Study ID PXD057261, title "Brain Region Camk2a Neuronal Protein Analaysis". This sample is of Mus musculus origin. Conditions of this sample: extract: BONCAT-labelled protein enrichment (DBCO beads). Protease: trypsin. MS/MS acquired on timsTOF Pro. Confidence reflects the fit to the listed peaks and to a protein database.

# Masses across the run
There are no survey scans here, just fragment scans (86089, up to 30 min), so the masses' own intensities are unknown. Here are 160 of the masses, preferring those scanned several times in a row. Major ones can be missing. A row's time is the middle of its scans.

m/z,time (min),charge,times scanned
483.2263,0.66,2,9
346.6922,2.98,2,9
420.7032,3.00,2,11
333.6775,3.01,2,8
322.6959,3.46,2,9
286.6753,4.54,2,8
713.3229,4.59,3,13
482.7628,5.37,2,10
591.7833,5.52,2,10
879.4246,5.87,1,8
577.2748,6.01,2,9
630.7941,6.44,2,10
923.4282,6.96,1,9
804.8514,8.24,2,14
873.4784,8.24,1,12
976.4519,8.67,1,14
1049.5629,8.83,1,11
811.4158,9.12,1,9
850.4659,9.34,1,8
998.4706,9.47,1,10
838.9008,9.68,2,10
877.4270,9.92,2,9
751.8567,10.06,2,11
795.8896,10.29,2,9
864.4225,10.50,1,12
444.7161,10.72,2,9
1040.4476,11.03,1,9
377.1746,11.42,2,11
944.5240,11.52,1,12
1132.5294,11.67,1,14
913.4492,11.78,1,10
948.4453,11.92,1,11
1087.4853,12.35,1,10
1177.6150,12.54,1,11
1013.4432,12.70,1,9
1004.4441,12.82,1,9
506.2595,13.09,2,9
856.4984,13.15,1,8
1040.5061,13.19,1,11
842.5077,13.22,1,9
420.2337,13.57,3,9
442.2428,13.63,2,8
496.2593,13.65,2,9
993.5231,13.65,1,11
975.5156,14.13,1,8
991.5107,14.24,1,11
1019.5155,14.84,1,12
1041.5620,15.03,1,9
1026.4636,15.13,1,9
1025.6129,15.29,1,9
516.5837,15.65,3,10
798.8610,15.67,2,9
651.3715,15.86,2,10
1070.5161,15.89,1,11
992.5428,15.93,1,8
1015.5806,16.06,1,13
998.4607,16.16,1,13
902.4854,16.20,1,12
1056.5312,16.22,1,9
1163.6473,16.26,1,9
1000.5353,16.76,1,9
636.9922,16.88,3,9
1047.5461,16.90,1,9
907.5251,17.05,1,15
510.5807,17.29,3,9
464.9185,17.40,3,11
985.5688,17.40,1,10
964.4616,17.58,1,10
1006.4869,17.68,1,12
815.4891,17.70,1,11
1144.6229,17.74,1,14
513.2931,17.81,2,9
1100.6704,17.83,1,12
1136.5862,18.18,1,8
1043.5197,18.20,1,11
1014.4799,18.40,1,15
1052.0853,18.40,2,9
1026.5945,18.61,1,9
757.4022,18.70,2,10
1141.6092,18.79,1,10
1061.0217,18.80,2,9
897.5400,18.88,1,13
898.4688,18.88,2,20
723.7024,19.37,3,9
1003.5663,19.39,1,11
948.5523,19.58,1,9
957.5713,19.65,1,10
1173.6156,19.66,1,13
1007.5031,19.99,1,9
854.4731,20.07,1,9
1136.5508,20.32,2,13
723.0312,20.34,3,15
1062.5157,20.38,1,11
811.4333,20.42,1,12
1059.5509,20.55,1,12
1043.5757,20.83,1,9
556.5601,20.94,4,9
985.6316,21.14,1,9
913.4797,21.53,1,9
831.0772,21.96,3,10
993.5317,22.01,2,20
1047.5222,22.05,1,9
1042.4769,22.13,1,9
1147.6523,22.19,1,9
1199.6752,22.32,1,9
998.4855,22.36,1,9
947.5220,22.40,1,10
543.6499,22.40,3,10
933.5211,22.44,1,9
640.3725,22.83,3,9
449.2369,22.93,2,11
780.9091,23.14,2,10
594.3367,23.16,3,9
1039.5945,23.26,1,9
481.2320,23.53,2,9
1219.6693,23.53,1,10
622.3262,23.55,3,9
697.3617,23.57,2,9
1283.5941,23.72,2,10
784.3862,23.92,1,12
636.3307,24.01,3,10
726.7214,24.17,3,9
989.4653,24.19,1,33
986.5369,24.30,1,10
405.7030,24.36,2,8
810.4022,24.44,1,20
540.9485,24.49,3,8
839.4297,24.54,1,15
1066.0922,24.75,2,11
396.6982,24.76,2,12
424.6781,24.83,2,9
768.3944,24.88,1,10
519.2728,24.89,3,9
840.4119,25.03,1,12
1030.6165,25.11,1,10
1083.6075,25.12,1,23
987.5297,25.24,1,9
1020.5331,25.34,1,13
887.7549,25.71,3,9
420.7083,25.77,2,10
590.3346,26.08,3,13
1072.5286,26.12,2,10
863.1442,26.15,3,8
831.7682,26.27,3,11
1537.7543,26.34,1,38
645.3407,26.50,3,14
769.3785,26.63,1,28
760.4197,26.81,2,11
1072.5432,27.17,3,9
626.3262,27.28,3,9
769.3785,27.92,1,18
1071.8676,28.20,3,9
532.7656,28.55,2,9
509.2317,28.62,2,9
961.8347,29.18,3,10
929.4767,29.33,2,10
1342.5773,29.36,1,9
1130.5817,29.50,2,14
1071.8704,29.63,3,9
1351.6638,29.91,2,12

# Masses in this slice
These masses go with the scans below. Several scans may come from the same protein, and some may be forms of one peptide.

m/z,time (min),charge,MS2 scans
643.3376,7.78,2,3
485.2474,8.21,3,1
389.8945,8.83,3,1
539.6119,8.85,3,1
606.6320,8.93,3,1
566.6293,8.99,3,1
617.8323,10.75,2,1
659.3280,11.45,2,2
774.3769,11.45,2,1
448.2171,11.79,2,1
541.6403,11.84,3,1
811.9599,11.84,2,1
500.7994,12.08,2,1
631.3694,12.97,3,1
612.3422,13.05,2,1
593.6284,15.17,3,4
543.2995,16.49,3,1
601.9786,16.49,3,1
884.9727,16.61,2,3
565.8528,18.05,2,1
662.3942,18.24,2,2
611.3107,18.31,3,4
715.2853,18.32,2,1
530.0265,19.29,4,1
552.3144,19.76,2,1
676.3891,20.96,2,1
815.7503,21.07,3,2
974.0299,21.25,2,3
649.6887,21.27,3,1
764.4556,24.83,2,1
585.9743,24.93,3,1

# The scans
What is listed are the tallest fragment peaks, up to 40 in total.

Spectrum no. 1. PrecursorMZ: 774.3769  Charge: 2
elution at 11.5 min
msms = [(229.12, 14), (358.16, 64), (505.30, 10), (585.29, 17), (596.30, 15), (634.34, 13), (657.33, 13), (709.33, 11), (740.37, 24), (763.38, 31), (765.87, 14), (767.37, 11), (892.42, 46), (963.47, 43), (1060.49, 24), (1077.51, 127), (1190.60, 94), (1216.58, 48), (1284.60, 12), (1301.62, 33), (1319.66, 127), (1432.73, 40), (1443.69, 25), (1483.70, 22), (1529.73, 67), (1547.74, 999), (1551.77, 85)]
Interpretation: DLEINAEEETEKK (prob. 0.99)
Assignments: b2 (229.12), b3 (358.16), y4 (505.30), b5 (585.29), y5 (634.34), y6 (763.38), parent-NH3(2+) (765.87), y7 (892.42), y8 (963.47), y9-NH3 (1060.49), y9 (1077.51), y10 (1190.60), y11-H2O (1301.62), y11 (1319.66), y12 (1432.73), parent (1547.74)

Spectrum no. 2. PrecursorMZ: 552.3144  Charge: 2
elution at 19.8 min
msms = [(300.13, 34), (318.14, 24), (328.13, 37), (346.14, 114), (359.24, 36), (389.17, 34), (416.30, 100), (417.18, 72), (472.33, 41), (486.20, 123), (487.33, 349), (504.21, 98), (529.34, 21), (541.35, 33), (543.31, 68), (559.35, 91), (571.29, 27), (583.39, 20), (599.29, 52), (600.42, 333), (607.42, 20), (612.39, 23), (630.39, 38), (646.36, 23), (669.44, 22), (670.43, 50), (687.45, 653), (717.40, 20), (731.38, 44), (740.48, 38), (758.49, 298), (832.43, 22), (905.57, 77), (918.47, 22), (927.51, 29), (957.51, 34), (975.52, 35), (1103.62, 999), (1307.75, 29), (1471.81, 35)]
Interpretation: [-17.0265]-QSFASLALRK (prob. 0.99)
Assignments: a3 (318.14), b3-H2O (328.13), b3 (346.14), y3 (416.30), b4 (417.18), b5-H2O (486.20), y4 (487.33), b5 (504.21), parent-H2O(2+) (543.31), y5-NH3 (583.39), b6-H2O (599.29), y5 (600.42), y6-H2O (669.44), y6-NH3 (670.43), y6 (687.45), y7-H2O (740.48), y7 (758.49), y8 (905.57), b9 (957.51), parent (1103.62)

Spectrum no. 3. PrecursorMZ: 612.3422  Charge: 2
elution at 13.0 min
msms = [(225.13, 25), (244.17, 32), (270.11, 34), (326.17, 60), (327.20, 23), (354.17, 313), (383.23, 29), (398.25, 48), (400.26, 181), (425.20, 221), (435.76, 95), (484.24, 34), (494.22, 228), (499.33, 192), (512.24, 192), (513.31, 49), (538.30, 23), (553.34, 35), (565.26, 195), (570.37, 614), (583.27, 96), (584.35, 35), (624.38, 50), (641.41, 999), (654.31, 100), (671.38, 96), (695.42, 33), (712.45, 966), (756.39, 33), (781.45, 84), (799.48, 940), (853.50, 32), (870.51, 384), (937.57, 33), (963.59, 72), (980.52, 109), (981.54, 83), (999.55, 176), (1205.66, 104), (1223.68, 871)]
Interpretation: [-17.0265]-QIEASAAAVRPK (prob. 0.99)
Assignments: b2 (225.13), a3 (326.17), b3 (354.17), AAVR internal (398.25), b4 (425.20), y9(2+) (435.76), a5 (484.24), b5-H2O (494.22), y4 (499.33), b5 (512.24), y5-NH3 (553.34), b6-H2O (565.26), y5 (570.37), b6 (583.27), y6-NH3 (624.38), y6 (641.41), b7 (654.31), y7-NH3 (695.42), y7 (712.45), y8 (799.48), y9-NH3 (853.50), y9 (870.51), b10 (980.52), y10-H2O (981.54), y10 (999.55), parent (1223.68)

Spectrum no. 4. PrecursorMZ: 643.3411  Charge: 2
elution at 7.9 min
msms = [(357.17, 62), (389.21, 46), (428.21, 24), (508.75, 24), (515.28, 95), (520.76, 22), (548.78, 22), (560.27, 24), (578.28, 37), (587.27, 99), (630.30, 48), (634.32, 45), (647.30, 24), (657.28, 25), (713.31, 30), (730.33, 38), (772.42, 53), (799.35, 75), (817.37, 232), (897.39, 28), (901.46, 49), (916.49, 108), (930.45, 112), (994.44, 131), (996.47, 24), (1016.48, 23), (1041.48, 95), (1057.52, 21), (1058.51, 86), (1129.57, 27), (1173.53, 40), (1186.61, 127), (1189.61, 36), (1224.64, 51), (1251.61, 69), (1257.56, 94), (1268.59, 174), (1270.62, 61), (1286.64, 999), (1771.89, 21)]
Interpretation: VGLDEEKPSPSK (prob. 0.90)
Assignments: y9(2+) (508.75), y5 (515.28), y7 (772.42), y8 (901.46), y9 (1016.48), y10 (1129.57), y11 (1186.61)

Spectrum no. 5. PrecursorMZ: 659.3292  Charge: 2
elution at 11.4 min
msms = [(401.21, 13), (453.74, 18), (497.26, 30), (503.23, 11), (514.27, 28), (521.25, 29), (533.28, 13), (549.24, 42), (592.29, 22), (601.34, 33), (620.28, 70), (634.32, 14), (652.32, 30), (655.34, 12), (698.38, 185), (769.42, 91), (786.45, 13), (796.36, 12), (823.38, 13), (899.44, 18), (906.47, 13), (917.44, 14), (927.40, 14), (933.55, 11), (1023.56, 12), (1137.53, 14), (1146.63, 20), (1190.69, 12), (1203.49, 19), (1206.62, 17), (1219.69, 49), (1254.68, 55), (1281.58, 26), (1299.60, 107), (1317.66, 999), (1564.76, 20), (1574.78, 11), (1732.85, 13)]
Interpretation: [-17.0265]-QAAASHAPSLPER (prob. 0.99)
Assignments: y3 (401.21), y8(2+) (453.74), y9(2+) (497.26), a6 (521.25), b6 (549.24), a7 (592.29), y5 (601.34), b7 (620.28), y6 (698.38), y7 (769.42), b10-H2O (899.44), y8 (906.47), b10 (917.44), y12 (1206.62), parent (1317.66)

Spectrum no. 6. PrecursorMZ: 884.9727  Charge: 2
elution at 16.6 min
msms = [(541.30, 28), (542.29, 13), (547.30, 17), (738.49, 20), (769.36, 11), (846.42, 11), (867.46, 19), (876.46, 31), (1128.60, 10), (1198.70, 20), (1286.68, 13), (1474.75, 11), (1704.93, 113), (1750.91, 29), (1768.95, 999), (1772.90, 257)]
Interpretation: LVIEDAPKPC[+57.0215]VPVGM[+15.9949]K (prob. 0.60)
Assignments: y5 (547.30), parent-NH3(2+) (876.46), y10 (1128.60)

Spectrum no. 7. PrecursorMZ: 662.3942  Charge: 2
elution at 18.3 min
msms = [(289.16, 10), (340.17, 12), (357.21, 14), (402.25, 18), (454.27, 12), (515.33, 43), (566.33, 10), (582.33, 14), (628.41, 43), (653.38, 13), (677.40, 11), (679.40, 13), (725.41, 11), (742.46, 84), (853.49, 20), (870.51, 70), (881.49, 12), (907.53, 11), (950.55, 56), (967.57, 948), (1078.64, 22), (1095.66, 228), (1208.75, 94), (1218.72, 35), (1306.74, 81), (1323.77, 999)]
Interpretation: DLKPQNLLINR (prob. 0.99)
Assignments: y2 (289.16), b3 (357.21), y3 (402.25), b4 (454.27), y4 (515.33), b10-H2O(2+) (566.33), b5 (582.33), y5 (628.41), parent-H2O(2+) (653.38), y6 (742.46), y7-NH3 (853.49), y7 (870.51), y8-NH3 (950.55), y8 (967.57), y9-NH3 (1078.64), y9 (1095.66), y10 (1208.75), parent (1323.77)

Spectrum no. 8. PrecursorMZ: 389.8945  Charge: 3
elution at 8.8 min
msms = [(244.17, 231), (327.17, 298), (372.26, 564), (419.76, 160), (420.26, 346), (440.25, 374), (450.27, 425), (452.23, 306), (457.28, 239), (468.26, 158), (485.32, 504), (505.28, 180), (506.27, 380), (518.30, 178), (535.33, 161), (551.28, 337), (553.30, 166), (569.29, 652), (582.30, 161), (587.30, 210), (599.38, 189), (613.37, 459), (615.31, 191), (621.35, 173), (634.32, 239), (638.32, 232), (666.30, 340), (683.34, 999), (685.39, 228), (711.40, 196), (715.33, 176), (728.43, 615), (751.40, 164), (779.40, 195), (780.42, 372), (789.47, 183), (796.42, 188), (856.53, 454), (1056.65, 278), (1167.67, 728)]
Interpretation: [-17.0265]-QSIKENLKPK (prob. 0.99)
Assignments: y2 (244.17), y3 (372.26), y7-H2O(2+) (419.76), y7-NH3(2+) (420.26), b4 (440.25), y8(2+) (485.32), b5-H2O (551.28), b5 (569.29), y5 (599.38), b6-NH3 (666.30), b6 (683.34), y6-NH3 (711.40), y6 (728.43), b7-NH3 (779.40), b7 (796.42), y7 (856.53), y9 (1056.65), parent (1167.67)

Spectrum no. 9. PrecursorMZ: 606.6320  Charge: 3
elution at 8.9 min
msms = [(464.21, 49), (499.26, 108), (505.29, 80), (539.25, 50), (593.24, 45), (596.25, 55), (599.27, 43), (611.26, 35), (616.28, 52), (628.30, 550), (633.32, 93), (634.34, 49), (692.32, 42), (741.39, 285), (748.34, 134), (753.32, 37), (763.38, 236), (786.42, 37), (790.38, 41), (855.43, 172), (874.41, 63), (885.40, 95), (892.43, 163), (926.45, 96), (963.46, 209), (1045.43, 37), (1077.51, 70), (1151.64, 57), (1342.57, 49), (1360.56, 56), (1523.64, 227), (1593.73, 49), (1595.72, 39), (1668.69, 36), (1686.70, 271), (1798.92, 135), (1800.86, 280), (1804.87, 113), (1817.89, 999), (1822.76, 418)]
Against scan 1, the neutral mass is about 270.13 Da heavier. Shared peaks include that scan's y4, y5, y6, y7, y8 and y9. Moved by the same mass: scan 1's b2 to 499.26 (b4 here), b3 to 628.30 (b5 here), b5 to 855.43 (b7 here).
Interpretation: NRDLEINAEEETEKK (prob. 0.99)
Assignments: b4 (499.26), y4 (505.29), y9(2+) (539.25), b5 (628.30), y5 (634.34), b6 (741.39), y6 (763.38), b7 (855.43), y7-H2O (874.41), y7 (892.43), b8 (926.45), y8 (963.46), y9 (1077.51), parent (1817.89)

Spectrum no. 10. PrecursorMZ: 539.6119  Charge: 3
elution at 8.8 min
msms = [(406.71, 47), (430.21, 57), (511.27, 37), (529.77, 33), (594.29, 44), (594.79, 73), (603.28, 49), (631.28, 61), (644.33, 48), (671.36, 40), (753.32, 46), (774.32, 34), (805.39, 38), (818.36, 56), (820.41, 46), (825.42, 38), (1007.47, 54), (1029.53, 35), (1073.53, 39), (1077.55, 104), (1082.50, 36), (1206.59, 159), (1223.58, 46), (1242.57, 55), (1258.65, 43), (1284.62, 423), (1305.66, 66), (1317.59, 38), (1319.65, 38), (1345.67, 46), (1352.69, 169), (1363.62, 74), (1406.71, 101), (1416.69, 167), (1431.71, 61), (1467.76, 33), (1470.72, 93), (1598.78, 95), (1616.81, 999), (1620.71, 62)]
Interpretation: [-17.0265]-QVTVEKETDRDVSK (prob. 0.99)
Assignments: y10-H2O(2+) (594.79), y11-H2O(2+) (644.33), y7 (820.41), y9 (1077.55), y10 (1206.59), y11 (1305.66), y12 (1406.71), b13 (1470.72), parent (1616.81)

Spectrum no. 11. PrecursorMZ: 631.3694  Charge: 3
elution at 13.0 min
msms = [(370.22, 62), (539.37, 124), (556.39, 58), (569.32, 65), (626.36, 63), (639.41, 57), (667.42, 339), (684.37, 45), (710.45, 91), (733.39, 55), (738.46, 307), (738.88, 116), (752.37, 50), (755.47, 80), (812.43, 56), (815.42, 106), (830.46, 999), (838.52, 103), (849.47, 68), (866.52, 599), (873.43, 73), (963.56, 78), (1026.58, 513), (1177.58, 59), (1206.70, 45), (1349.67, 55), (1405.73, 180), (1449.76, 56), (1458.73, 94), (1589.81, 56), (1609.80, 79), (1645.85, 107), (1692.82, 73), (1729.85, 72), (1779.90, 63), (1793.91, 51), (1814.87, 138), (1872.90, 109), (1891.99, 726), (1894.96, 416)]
Interpretation: IRVGLQAQPVPEETVKK (prob. 0.90)
Assignments: b5 (539.37), y10-NH3(2+) (569.32), b6 (667.42), b7 (738.46), y7 (830.46), b8 (866.52), b9 (963.56), y9 (1026.58)

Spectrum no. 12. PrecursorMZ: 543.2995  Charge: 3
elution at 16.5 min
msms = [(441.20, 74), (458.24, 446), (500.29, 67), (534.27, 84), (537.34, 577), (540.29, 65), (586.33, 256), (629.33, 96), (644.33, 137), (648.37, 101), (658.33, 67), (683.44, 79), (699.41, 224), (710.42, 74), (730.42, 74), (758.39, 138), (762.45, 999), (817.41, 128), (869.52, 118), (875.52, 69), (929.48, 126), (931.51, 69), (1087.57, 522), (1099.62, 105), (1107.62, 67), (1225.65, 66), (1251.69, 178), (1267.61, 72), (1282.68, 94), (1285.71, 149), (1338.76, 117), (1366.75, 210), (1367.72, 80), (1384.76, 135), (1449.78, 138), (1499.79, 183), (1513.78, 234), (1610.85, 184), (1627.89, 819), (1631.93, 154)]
Interpretation: KDVWTEGILKPADR (prob. 0.99)
Assignments: y4 (458.24), y5 (586.33), y6 (699.41), y8 (869.52), b8 (929.48), y10 (1099.62), y11 (1285.71), b12 (1338.76), y12-H2O (1366.75), y12-NH3 (1367.72), y12 (1384.76), y13 (1499.79), parent (1627.89)

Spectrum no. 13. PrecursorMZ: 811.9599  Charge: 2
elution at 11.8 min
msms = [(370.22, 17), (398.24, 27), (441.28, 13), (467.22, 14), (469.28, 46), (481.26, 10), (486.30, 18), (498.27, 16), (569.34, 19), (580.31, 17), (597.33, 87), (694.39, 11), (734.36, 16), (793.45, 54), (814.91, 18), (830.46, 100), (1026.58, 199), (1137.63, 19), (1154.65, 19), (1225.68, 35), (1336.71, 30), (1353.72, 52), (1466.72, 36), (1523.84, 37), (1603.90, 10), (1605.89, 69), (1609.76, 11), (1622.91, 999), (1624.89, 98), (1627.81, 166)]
Compared with scan 11, the neutral mass is about 269.18 Da lighter. The peaks in common include scan 11's y7 and y9. Shifted by that mass: that scan's b6 to 398.24 (b4 here), b7 to 469.28 (b5 here), b8 to 597.33 (b6 here), b9 to 694.39 (b7 here).
Interpretation: VGLQAQPVPEETVKK (prob. 0.99)
Assignments: b4 (398.24), a5 (441.28), b5 (469.28), a6 (569.34), b6-NH3 (580.31), b6 (597.33), b7 (694.39), b8 (793.45), y7 (830.46), y9 (1026.58), y10-NH3 (1137.63), y10 (1154.65), y11 (1225.68), y12-NH3 (1336.71), y12 (1353.72), y14 (1523.84), parent (1622.91)

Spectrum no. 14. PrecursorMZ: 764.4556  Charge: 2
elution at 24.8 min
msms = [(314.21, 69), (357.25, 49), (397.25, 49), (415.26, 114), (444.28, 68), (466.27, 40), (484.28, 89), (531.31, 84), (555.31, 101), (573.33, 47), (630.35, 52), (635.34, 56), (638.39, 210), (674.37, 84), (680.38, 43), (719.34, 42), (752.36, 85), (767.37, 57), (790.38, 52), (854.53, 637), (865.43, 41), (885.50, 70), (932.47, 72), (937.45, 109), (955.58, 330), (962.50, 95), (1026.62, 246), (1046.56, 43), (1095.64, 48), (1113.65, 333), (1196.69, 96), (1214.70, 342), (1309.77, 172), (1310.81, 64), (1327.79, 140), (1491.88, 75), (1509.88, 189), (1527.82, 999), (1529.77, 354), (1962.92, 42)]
Interpretation: SIITSATPLISSPLK (prob. 0.99)
Assignments: b3 (314.21), y3 (357.25), b4-H2O (397.25), b4 (415.26), y4 (444.28), b5-H2O (484.28), y5 (531.31), b6-H2O (555.31), b6 (573.33), b7 (674.37), y8 (854.53), y9 (955.58), y10 (1026.62), y11-H2O (1095.64), y11 (1113.65), y12-H2O (1196.69), y12 (1214.70), y13-H2O (1309.77), y13 (1327.79)

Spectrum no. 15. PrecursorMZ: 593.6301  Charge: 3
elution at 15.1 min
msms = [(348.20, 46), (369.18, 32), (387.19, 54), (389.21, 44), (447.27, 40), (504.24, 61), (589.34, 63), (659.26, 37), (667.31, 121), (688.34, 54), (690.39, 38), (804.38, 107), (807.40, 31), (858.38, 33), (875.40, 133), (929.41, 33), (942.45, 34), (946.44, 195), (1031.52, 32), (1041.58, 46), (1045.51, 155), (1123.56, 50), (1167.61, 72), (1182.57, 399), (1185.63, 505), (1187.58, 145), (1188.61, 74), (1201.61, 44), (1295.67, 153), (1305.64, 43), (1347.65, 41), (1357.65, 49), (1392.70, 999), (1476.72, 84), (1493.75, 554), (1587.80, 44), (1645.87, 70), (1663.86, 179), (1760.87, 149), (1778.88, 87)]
Interpretation: [+27.9949]-SGLTPLHVAAHYDNQK (prob. 0.75); or SGLT[+27.9949]PLHVAAHYDNQK (prob. 0.05)
Assignments, taking the likeliest candidate: PLH internal (348.20), b4-H2O (369.18), b4 (387.19), y3 (389.21), PLHV internal (447.27), y4 (504.24), y5 (667.31), y12-NH3(2+) (688.34), y7-NH3 (858.38), y7 (875.40), y8-NH3 (929.41), y8 (946.44), y9 (1045.51), y10 (1182.57), y11 (1295.67), y12 (1392.70), y13-NH3 (1476.72), y13 (1493.75), y15 (1663.86), parent (1778.88)

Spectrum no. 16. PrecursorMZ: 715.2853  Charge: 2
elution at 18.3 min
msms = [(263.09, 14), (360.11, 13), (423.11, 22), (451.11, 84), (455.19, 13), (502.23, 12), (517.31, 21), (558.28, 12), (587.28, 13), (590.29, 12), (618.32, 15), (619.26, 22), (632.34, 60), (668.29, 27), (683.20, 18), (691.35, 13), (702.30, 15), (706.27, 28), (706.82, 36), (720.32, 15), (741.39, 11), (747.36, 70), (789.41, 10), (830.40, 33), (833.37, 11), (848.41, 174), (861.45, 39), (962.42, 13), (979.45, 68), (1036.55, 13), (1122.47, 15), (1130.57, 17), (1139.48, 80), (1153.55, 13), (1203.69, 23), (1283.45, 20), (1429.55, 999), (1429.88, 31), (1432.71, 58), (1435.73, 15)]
Interpretation: C[+39.9949]FC[+57.0215]MTDDRVDK (prob. 0.75)
Assignments: a2 (263.09), a3 (423.11), b3 (451.11), y4 (517.31), y5 (632.34), b5 (683.20), parent-H2O(2+) (706.27), y6 (747.36), y7-H2O (830.40), y7 (848.41), y8-NH3 (962.42), y8 (979.45), y9 (1139.48), b10 (1283.45), parent (1429.55)

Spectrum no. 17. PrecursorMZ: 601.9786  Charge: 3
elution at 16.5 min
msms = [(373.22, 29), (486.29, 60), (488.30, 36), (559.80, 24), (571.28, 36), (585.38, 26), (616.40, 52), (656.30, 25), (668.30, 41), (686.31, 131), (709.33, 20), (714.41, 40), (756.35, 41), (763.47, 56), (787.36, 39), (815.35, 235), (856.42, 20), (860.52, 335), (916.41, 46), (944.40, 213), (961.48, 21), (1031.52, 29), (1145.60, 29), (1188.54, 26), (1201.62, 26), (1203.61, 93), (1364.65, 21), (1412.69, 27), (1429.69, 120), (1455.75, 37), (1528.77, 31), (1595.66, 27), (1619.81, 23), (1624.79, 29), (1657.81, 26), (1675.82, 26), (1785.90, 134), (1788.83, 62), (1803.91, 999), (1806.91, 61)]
Interpretation: EGRIDDEEPFKIVEK (prob. 0.99)
Assignments: PFK internal (373.22), y8-H2O(2+) (486.29), y4 (488.30), y9(2+) (559.80), b5 (571.28), PFKIV internal (585.38), y5 (616.40), b6-H2O (668.30), b6 (686.31), PFKIVE internal (714.41), y6 (763.47), a7 (787.36), b7 (815.35), y7 (860.52), b8 (944.40), b12-NH3 (1412.69), b12 (1429.69), b13 (1528.77), b14 (1657.81), parent (1803.91)

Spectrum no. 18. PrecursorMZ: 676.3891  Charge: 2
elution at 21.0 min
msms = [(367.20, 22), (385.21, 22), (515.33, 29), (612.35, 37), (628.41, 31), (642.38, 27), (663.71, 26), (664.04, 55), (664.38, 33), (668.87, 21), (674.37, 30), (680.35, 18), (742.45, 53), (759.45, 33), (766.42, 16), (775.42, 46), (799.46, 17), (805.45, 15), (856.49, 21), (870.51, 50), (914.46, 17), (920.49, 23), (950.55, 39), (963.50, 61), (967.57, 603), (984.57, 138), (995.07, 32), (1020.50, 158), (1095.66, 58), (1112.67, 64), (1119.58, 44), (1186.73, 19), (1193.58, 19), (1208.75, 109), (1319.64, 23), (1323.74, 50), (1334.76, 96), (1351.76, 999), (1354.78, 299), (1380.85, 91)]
Compared with scan 7, this peptide measures about 27.99 Da heavier. Shared peaks include that scan's y4, y5, y6, y7, y8, y9 and y10. Moved by the same mass: scan 7's b3 to 385.21.
Interpretation: [+27.9949]-DLKPQNLLINR (prob. 0.75)
Assignments: b3-H2O (367.20), b3 (385.21), y4 (515.33), y5 (628.41), y6 (742.45), y7 (870.51), b8 (950.55), y8 (967.57), y9 (1095.66), y10 (1208.75)

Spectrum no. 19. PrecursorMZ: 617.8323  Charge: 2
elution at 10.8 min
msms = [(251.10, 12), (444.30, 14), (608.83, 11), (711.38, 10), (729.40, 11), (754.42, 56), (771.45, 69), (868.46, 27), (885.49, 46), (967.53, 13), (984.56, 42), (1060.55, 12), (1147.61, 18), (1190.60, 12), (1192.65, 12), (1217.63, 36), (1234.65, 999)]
Interpretation: SYVNPTELRR (prob. 0.99)
Assignments: b2 (251.10), y3 (444.30), parent-H2O(2+) (608.83), y6-NH3 (754.42), y6 (771.45), y7-NH3 (868.46), y7 (885.49), y8-NH3 (967.53), y8 (984.56), b9 (1060.55), y9 (1147.61), parent (1234.65)

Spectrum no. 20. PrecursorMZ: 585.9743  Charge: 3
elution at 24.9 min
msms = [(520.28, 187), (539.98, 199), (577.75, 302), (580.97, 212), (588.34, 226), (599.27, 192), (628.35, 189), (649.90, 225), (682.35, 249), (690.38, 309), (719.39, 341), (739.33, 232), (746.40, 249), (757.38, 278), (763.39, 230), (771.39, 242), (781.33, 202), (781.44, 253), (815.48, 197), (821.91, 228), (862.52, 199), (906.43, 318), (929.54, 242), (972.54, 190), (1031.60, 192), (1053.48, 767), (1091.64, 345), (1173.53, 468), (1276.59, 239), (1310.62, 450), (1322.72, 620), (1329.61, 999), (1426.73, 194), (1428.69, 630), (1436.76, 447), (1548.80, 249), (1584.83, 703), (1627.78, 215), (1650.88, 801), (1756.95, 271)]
Interpretation: LTLVFEFC[+57.0215]DQDLKK (prob. 0.99)
Assignments: y6 (746.40), y12(2+) (771.39), y13(2+) (821.91), y7 (906.43), y8 (1053.48), y10 (1329.61), y11 (1428.69)

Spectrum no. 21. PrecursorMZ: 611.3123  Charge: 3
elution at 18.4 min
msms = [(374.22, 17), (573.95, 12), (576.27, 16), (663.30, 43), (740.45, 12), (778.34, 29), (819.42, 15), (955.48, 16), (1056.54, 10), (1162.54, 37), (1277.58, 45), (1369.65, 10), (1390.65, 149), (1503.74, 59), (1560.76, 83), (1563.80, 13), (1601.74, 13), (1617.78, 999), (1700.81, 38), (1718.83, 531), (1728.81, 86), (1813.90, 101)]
Interpretation: LTGGLLDRLDDSSDQAR (prob. 0.99)
Assignments: y3 (374.22), y5 (576.27), y6 (663.30), y7 (778.34), y10 (1162.54), y11 (1277.58), y12 (1390.65), y13 (1503.74), y14 (1560.76), y15 (1617.78), y16-H2O (1700.81), y16 (1718.83)

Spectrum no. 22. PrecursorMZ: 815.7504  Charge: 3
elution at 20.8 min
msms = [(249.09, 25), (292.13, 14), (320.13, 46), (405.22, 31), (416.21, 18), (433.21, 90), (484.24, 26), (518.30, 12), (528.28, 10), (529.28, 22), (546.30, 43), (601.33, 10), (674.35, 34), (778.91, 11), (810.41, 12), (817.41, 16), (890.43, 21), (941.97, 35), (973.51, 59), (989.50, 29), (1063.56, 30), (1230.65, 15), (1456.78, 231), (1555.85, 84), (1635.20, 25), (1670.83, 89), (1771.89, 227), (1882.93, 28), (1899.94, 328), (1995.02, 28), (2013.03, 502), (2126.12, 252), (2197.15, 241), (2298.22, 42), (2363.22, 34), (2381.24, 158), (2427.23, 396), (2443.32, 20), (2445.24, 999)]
Interpretation: M[+15.9949]TAILQTDVPEEKPFQTDLPR (prob. 0.99)
Assignments: b2 (249.09), a3 (292.13), b3 (320.13), a4 (405.22), b4 (433.21), PEEK internal (484.24), a5 (518.30), b5-H2O (528.28), b5 (546.30), y5 (601.33), b6 (674.35), b8 (890.43), y16-NH3(2+) (941.97), y8 (973.51), b9 (989.50), y18(2+) (1063.56), y10 (1230.65), y14 (1670.83), y15 (1771.89), y16-NH3 (1882.93), y16 (1899.94), y17-H2O (1995.02), y17 (2013.03), y18 (2126.12), y19 (2197.15), y20 (2298.22), parent (2445.24)

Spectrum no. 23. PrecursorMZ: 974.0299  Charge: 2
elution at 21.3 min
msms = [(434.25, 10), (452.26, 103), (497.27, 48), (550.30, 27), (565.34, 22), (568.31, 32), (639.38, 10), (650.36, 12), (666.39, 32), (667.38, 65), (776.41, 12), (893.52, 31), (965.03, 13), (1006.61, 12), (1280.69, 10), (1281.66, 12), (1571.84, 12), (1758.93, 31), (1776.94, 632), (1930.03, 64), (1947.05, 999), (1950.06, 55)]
Interpretation: GLPQTAVC[+57.0215]NLNITLPAHK (prob. 0.99)
Assignments: y4-H2O (434.25), y4 (452.26), b5 (497.27), b6-H2O (550.30), y5 (565.34), b6 (568.31), a7 (639.38), y6 (666.39), b7 (667.38), y8 (893.52), parent-H2O(2+) (965.03), y9 (1006.61), y11 (1280.69), b12 (1281.66), y16-H2O (1758.93), y16 (1776.94), parent (1947.05)

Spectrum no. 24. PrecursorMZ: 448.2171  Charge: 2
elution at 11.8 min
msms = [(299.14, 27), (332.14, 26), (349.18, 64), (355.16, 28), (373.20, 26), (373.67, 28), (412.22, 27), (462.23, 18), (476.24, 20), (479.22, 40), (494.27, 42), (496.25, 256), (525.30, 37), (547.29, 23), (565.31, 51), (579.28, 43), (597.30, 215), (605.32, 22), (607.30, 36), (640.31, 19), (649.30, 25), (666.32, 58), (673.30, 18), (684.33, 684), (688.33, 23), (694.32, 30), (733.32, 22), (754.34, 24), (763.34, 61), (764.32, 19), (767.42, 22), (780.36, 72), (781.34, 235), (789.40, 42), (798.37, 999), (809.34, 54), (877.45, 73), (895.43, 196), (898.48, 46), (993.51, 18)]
Interpretation: PNSTFSSR (prob. 0.99)
Assignments: b3 (299.14), y3 (349.18), y4-NH3 (479.22), y4 (496.25), y5-H2O (579.28), y5 (597.30), y6-H2O (666.32), y6 (684.33), y7-H2O (780.36), y7-NH3 (781.34), y7 (798.37), parent (895.43)

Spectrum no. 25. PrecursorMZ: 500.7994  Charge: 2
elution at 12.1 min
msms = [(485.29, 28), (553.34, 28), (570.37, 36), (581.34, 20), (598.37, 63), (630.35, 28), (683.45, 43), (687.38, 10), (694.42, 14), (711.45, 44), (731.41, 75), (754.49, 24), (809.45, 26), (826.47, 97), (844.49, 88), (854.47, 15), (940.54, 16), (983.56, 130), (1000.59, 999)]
Interpretation: RLTGGLLDR (prob. 0.99)
Assignments: b5 (485.29), a6 (570.37), b6-NH3 (581.34), b6 (598.37), y6 (630.35), a7 (683.45), b7-NH3 (694.42), b7 (711.45), y7 (731.41), b8-NH3 (809.45), b8 (826.47), y8 (844.49), parent (1000.59)

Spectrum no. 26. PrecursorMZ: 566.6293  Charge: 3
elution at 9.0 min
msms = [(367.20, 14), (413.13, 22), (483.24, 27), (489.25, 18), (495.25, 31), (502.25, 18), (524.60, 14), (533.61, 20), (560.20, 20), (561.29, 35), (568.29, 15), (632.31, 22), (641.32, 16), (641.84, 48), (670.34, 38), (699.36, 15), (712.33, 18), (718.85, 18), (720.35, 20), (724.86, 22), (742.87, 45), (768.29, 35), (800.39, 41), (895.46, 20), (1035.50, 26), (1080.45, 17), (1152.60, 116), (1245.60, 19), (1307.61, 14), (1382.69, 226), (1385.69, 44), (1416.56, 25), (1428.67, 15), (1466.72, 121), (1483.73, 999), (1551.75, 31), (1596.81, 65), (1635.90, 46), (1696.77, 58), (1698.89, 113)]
Interpretation: TLTTETRPQPHFNR (prob. 0.99)
Assignments: y12(3+) (495.25), y9-NH3(2+) (568.29), y10-H2O(2+) (632.31), y10(2+) (641.32), y5 (670.34), y7 (895.46), y9 (1152.60), y11 (1382.69), y12-NH3 (1466.72), y12 (1483.73), y13 (1596.81)

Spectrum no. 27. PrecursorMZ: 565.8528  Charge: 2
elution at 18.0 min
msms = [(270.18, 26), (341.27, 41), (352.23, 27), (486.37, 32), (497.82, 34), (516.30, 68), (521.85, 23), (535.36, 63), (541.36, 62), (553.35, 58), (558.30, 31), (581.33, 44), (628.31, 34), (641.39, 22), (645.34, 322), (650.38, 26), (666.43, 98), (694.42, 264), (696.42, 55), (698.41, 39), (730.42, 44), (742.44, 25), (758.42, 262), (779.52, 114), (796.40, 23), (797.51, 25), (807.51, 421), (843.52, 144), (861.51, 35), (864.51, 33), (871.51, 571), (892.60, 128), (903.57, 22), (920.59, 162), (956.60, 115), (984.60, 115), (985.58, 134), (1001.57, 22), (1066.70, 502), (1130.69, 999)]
Interpretation: IRVM[+15.9949]ELLLK (prob. 0.90)
Assignments: a3 (341.27), b3-NH3 (352.23), y4 (486.37), b4 (516.30), b5-NH3 (628.31), b5 (645.34), b6-CH4SO (694.42), b6 (758.42), y7-CH4SO (797.51), b7-CH4SO (807.51), y7-H2O (843.52), y7 (861.51), b7 (871.51), a8 (956.60), b8 (984.60)

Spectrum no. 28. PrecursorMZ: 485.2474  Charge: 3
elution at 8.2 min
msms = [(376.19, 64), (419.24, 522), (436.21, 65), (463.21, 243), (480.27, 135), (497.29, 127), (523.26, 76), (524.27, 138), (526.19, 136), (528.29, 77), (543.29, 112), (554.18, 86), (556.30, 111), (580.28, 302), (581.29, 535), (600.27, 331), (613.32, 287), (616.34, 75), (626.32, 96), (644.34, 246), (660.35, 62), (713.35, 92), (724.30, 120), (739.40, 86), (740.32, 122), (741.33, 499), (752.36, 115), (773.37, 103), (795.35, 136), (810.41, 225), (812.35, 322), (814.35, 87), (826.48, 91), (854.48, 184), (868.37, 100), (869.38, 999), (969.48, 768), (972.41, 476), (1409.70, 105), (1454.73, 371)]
Interpretation: TRDGLTPLHC[+57.0215]GAR (prob. 0.90)
Assignments: y4 (463.21), b5 (543.29), y5 (600.27), b6-H2O (626.32), b6 (644.34), y6 (713.35), y7 (810.41), a8 (826.48), b8 (854.48)
Probable co-eluting peptide: VGAC[+57.0215]GFNSR, charge 2, m/z 484.22; its peaks: y3 (376.19), y5 (580.28), y6 (740.32), y8 (868.37)

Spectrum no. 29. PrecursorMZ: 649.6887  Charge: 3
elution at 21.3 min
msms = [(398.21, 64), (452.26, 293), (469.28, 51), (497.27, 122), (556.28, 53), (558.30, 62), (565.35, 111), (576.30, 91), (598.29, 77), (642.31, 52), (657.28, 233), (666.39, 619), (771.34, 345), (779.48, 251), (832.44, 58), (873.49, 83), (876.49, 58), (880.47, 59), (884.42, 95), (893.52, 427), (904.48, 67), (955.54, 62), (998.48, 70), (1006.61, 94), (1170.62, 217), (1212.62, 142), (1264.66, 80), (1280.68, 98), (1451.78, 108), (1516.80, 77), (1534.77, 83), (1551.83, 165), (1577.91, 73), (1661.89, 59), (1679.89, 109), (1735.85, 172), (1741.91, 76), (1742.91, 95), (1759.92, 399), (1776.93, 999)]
Same neutral mass as scan 23, at another charge and at about the same time. The peaks in common include scan 23's b5, y4, y5, y6, y8, y9, y11 and y16.
Interpretation: GLPQTAVC[+57.0215]NLNITLPAHK (prob. 0.99)
Assignments: PQTA internal (398.21), y4 (452.26), a5 (469.28), b5 (497.27), y5 (565.35), y6 (666.39), y7 (779.48), y8-NH3 (876.49), y16-NH3(2+) (880.47), y8 (893.52), y9 (1006.61), y11 (1280.68), y14 (1551.83), y15-H2O (1661.89), y15 (1679.89), y16-NH3 (1759.92), y16 (1776.93)

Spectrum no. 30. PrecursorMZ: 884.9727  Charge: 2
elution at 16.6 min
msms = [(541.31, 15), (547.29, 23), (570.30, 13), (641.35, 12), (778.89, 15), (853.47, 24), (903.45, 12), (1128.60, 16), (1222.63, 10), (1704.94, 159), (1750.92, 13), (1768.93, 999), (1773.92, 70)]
Interpretation: LVIEDAPKPC[+57.0215]VPVGM[+15.9949]K (prob. 0.90)
Assignments: y5 (547.29), b5 (570.30), b6 (641.35), y14(2+) (778.89), y8 (903.45), y10 (1128.60), b11 (1222.63), parent (1768.93)

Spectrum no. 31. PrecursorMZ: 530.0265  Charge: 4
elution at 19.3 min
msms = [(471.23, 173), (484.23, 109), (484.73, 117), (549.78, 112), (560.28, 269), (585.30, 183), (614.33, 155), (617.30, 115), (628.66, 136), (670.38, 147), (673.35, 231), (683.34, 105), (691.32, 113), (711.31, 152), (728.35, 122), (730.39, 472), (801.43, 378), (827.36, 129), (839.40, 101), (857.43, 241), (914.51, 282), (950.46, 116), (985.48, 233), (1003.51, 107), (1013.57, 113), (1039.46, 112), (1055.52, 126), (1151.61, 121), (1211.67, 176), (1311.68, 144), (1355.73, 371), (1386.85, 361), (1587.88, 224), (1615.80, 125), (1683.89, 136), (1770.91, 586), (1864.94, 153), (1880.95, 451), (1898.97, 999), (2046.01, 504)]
Interpretation: AFQSGRDPSKELAGLFEHK (prob. 0.99)
Assignments: y4 (560.28), y6 (730.39), y7 (801.43), y8 (914.51), y12 (1355.73), y15 (1683.89), y16 (1770.91), y17-H2O (1880.95), y17 (1898.97), y18 (2046.01)

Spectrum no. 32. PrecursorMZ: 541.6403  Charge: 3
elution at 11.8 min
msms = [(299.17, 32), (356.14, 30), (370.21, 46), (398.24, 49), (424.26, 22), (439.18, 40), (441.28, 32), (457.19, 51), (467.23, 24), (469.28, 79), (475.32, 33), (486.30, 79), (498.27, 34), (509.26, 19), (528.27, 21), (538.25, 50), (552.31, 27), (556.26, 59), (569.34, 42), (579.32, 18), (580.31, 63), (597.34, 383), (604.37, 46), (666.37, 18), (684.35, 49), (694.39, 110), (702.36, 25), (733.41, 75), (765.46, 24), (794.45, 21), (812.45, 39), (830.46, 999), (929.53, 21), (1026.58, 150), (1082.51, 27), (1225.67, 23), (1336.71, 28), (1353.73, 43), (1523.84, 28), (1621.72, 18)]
The same neutral mass as scan 13, at another charge and at about the same time. The peaks in common include scan 13's b4, b5, b6, b7, y7, y9, y12 and y14.
Interpretation: VGLQAQPVPEETVKK (prob. 0.99)
Assignments: GLQ internal (299.17), PEE internal (356.14), GLQA internal (370.21), b4 (398.24), a5 (441.28), PEET internal (457.19), b5 (469.28), y4 (475.32), PEETV internal (556.26), a6 (569.34), b6-H2O (579.32), b6-NH3 (580.31), b6 (597.34), y5 (604.37), PEETVK internal (684.35), b7 (694.39), y6 (733.41), y7-H2O (812.45), y7 (830.46), y8 (929.53), y9 (1026.58), y12-NH3 (1336.71), y12 (1353.73), y14 (1523.84)

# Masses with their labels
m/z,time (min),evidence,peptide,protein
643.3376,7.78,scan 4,VGLDEEKPSPSK,Ank3
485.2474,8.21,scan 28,TRDGLTPLHC[+57.0215]GAR,Ank3
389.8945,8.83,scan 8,[-17.0265]-QSIKENLKPK,Ank3
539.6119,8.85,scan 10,[-17.0265]-QVTVEKETDRDVSK,Ank3
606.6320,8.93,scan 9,NRDLEINAEEETEKK,Ank3
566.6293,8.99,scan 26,TLTTETRPQPHFNR,Ank3
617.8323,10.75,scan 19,SYVNPTELRR,Ralgapb
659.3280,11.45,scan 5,[-17.0265]-QAAASHAPSLPER,Ank3
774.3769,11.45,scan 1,DLEINAEEETEKK,Ank3
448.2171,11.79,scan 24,PNSTFSSR,Ank3
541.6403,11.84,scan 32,VGLQAQPVPEETVKK,Ank3
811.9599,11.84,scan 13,VGLQAQPVPEETVKK,Ank3
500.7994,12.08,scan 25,RLTGGLLDR,Ank3
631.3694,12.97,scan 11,IRVGLQAQPVPEETVKK,Ank3
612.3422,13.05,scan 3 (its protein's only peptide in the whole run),[-17.0265]-QIEASAAAVRPK,Tro (rests on one peptide)
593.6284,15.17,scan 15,[+27.9949]-SGLTPLHVAAHYDNQK (uncertain),"Ank3, if the peptide is right"
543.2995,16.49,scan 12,KDVWTEGILKPADR,Ank3
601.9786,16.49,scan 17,EGRIDDEEPFKIVEK,Ank3
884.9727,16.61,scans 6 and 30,LVIEDAPKPC[+57.0215]VPVGM[+15.9949]K,Ank3
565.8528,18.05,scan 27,IRVM[+15.9949]ELLLK,Ank3 (or a close relative)
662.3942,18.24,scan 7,DLKPQNLLINR,Cdk5
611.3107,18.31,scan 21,LTGGLLDRLDDSSDQAR,Ank3
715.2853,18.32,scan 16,C[+39.9949]FC[+57.0215]MTDDRVDK (uncertain),"Ank3, if the peptide is right"
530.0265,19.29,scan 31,AFQSGRDPSKELAGLFEHK,Ank3
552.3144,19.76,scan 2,[-17.0265]-QSFASLALRK,Ank3
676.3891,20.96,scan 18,[+27.9949]-DLKPQNLLINR (uncertain),"Cdk5, if the peptide is right"
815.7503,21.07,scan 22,M[+15.9949]TAILQTDVPEEKPFQTDLPR,Ank3
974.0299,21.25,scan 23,GLPQTAVC[+57.0215]NLNITLPAHK,Ank3
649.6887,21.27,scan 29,GLPQTAVC[+57.0215]NLNITLPAHK,Ank3
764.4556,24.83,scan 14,SIITSATPLISSPLK,Ank3
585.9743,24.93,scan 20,LTLVFEFC[+57.0215]DQDLKK,Cdk5

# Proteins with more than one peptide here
- Scans 1, 2, 4, 5, 8, 9, 10, 11, 12, 13, 14, 17, 21, 22, 23, 24, 25, 26, 27, 28, 29, 30, 31 and 32: 22 peptides of 480-kDa ankyrinG (Ank3, W6PPR4). These scans cover residues 11-25, 298-310, 413-421, 1175-1191, 1423-1440, 1457-1466, 1615-1622, 1661-1675, 1857-1870, 1914-1949, 2001-2013, 2269-2287, 3199-3212, 3415-3428, 3445-3456, 4172-4189, 4233-4242 and 4269-4284 of its 4332 residues. 1 of the peptides could also come from a close relative. Scans 6, 15 and 16 may belong here too.
- Scans 7 and 20: 2 peptides of Cyclin-dependent kinase 5 (Cdk5, P49615). These scans cover residues 76-89 and 126-136 of its 292 residues. Scan 18 may belong here too.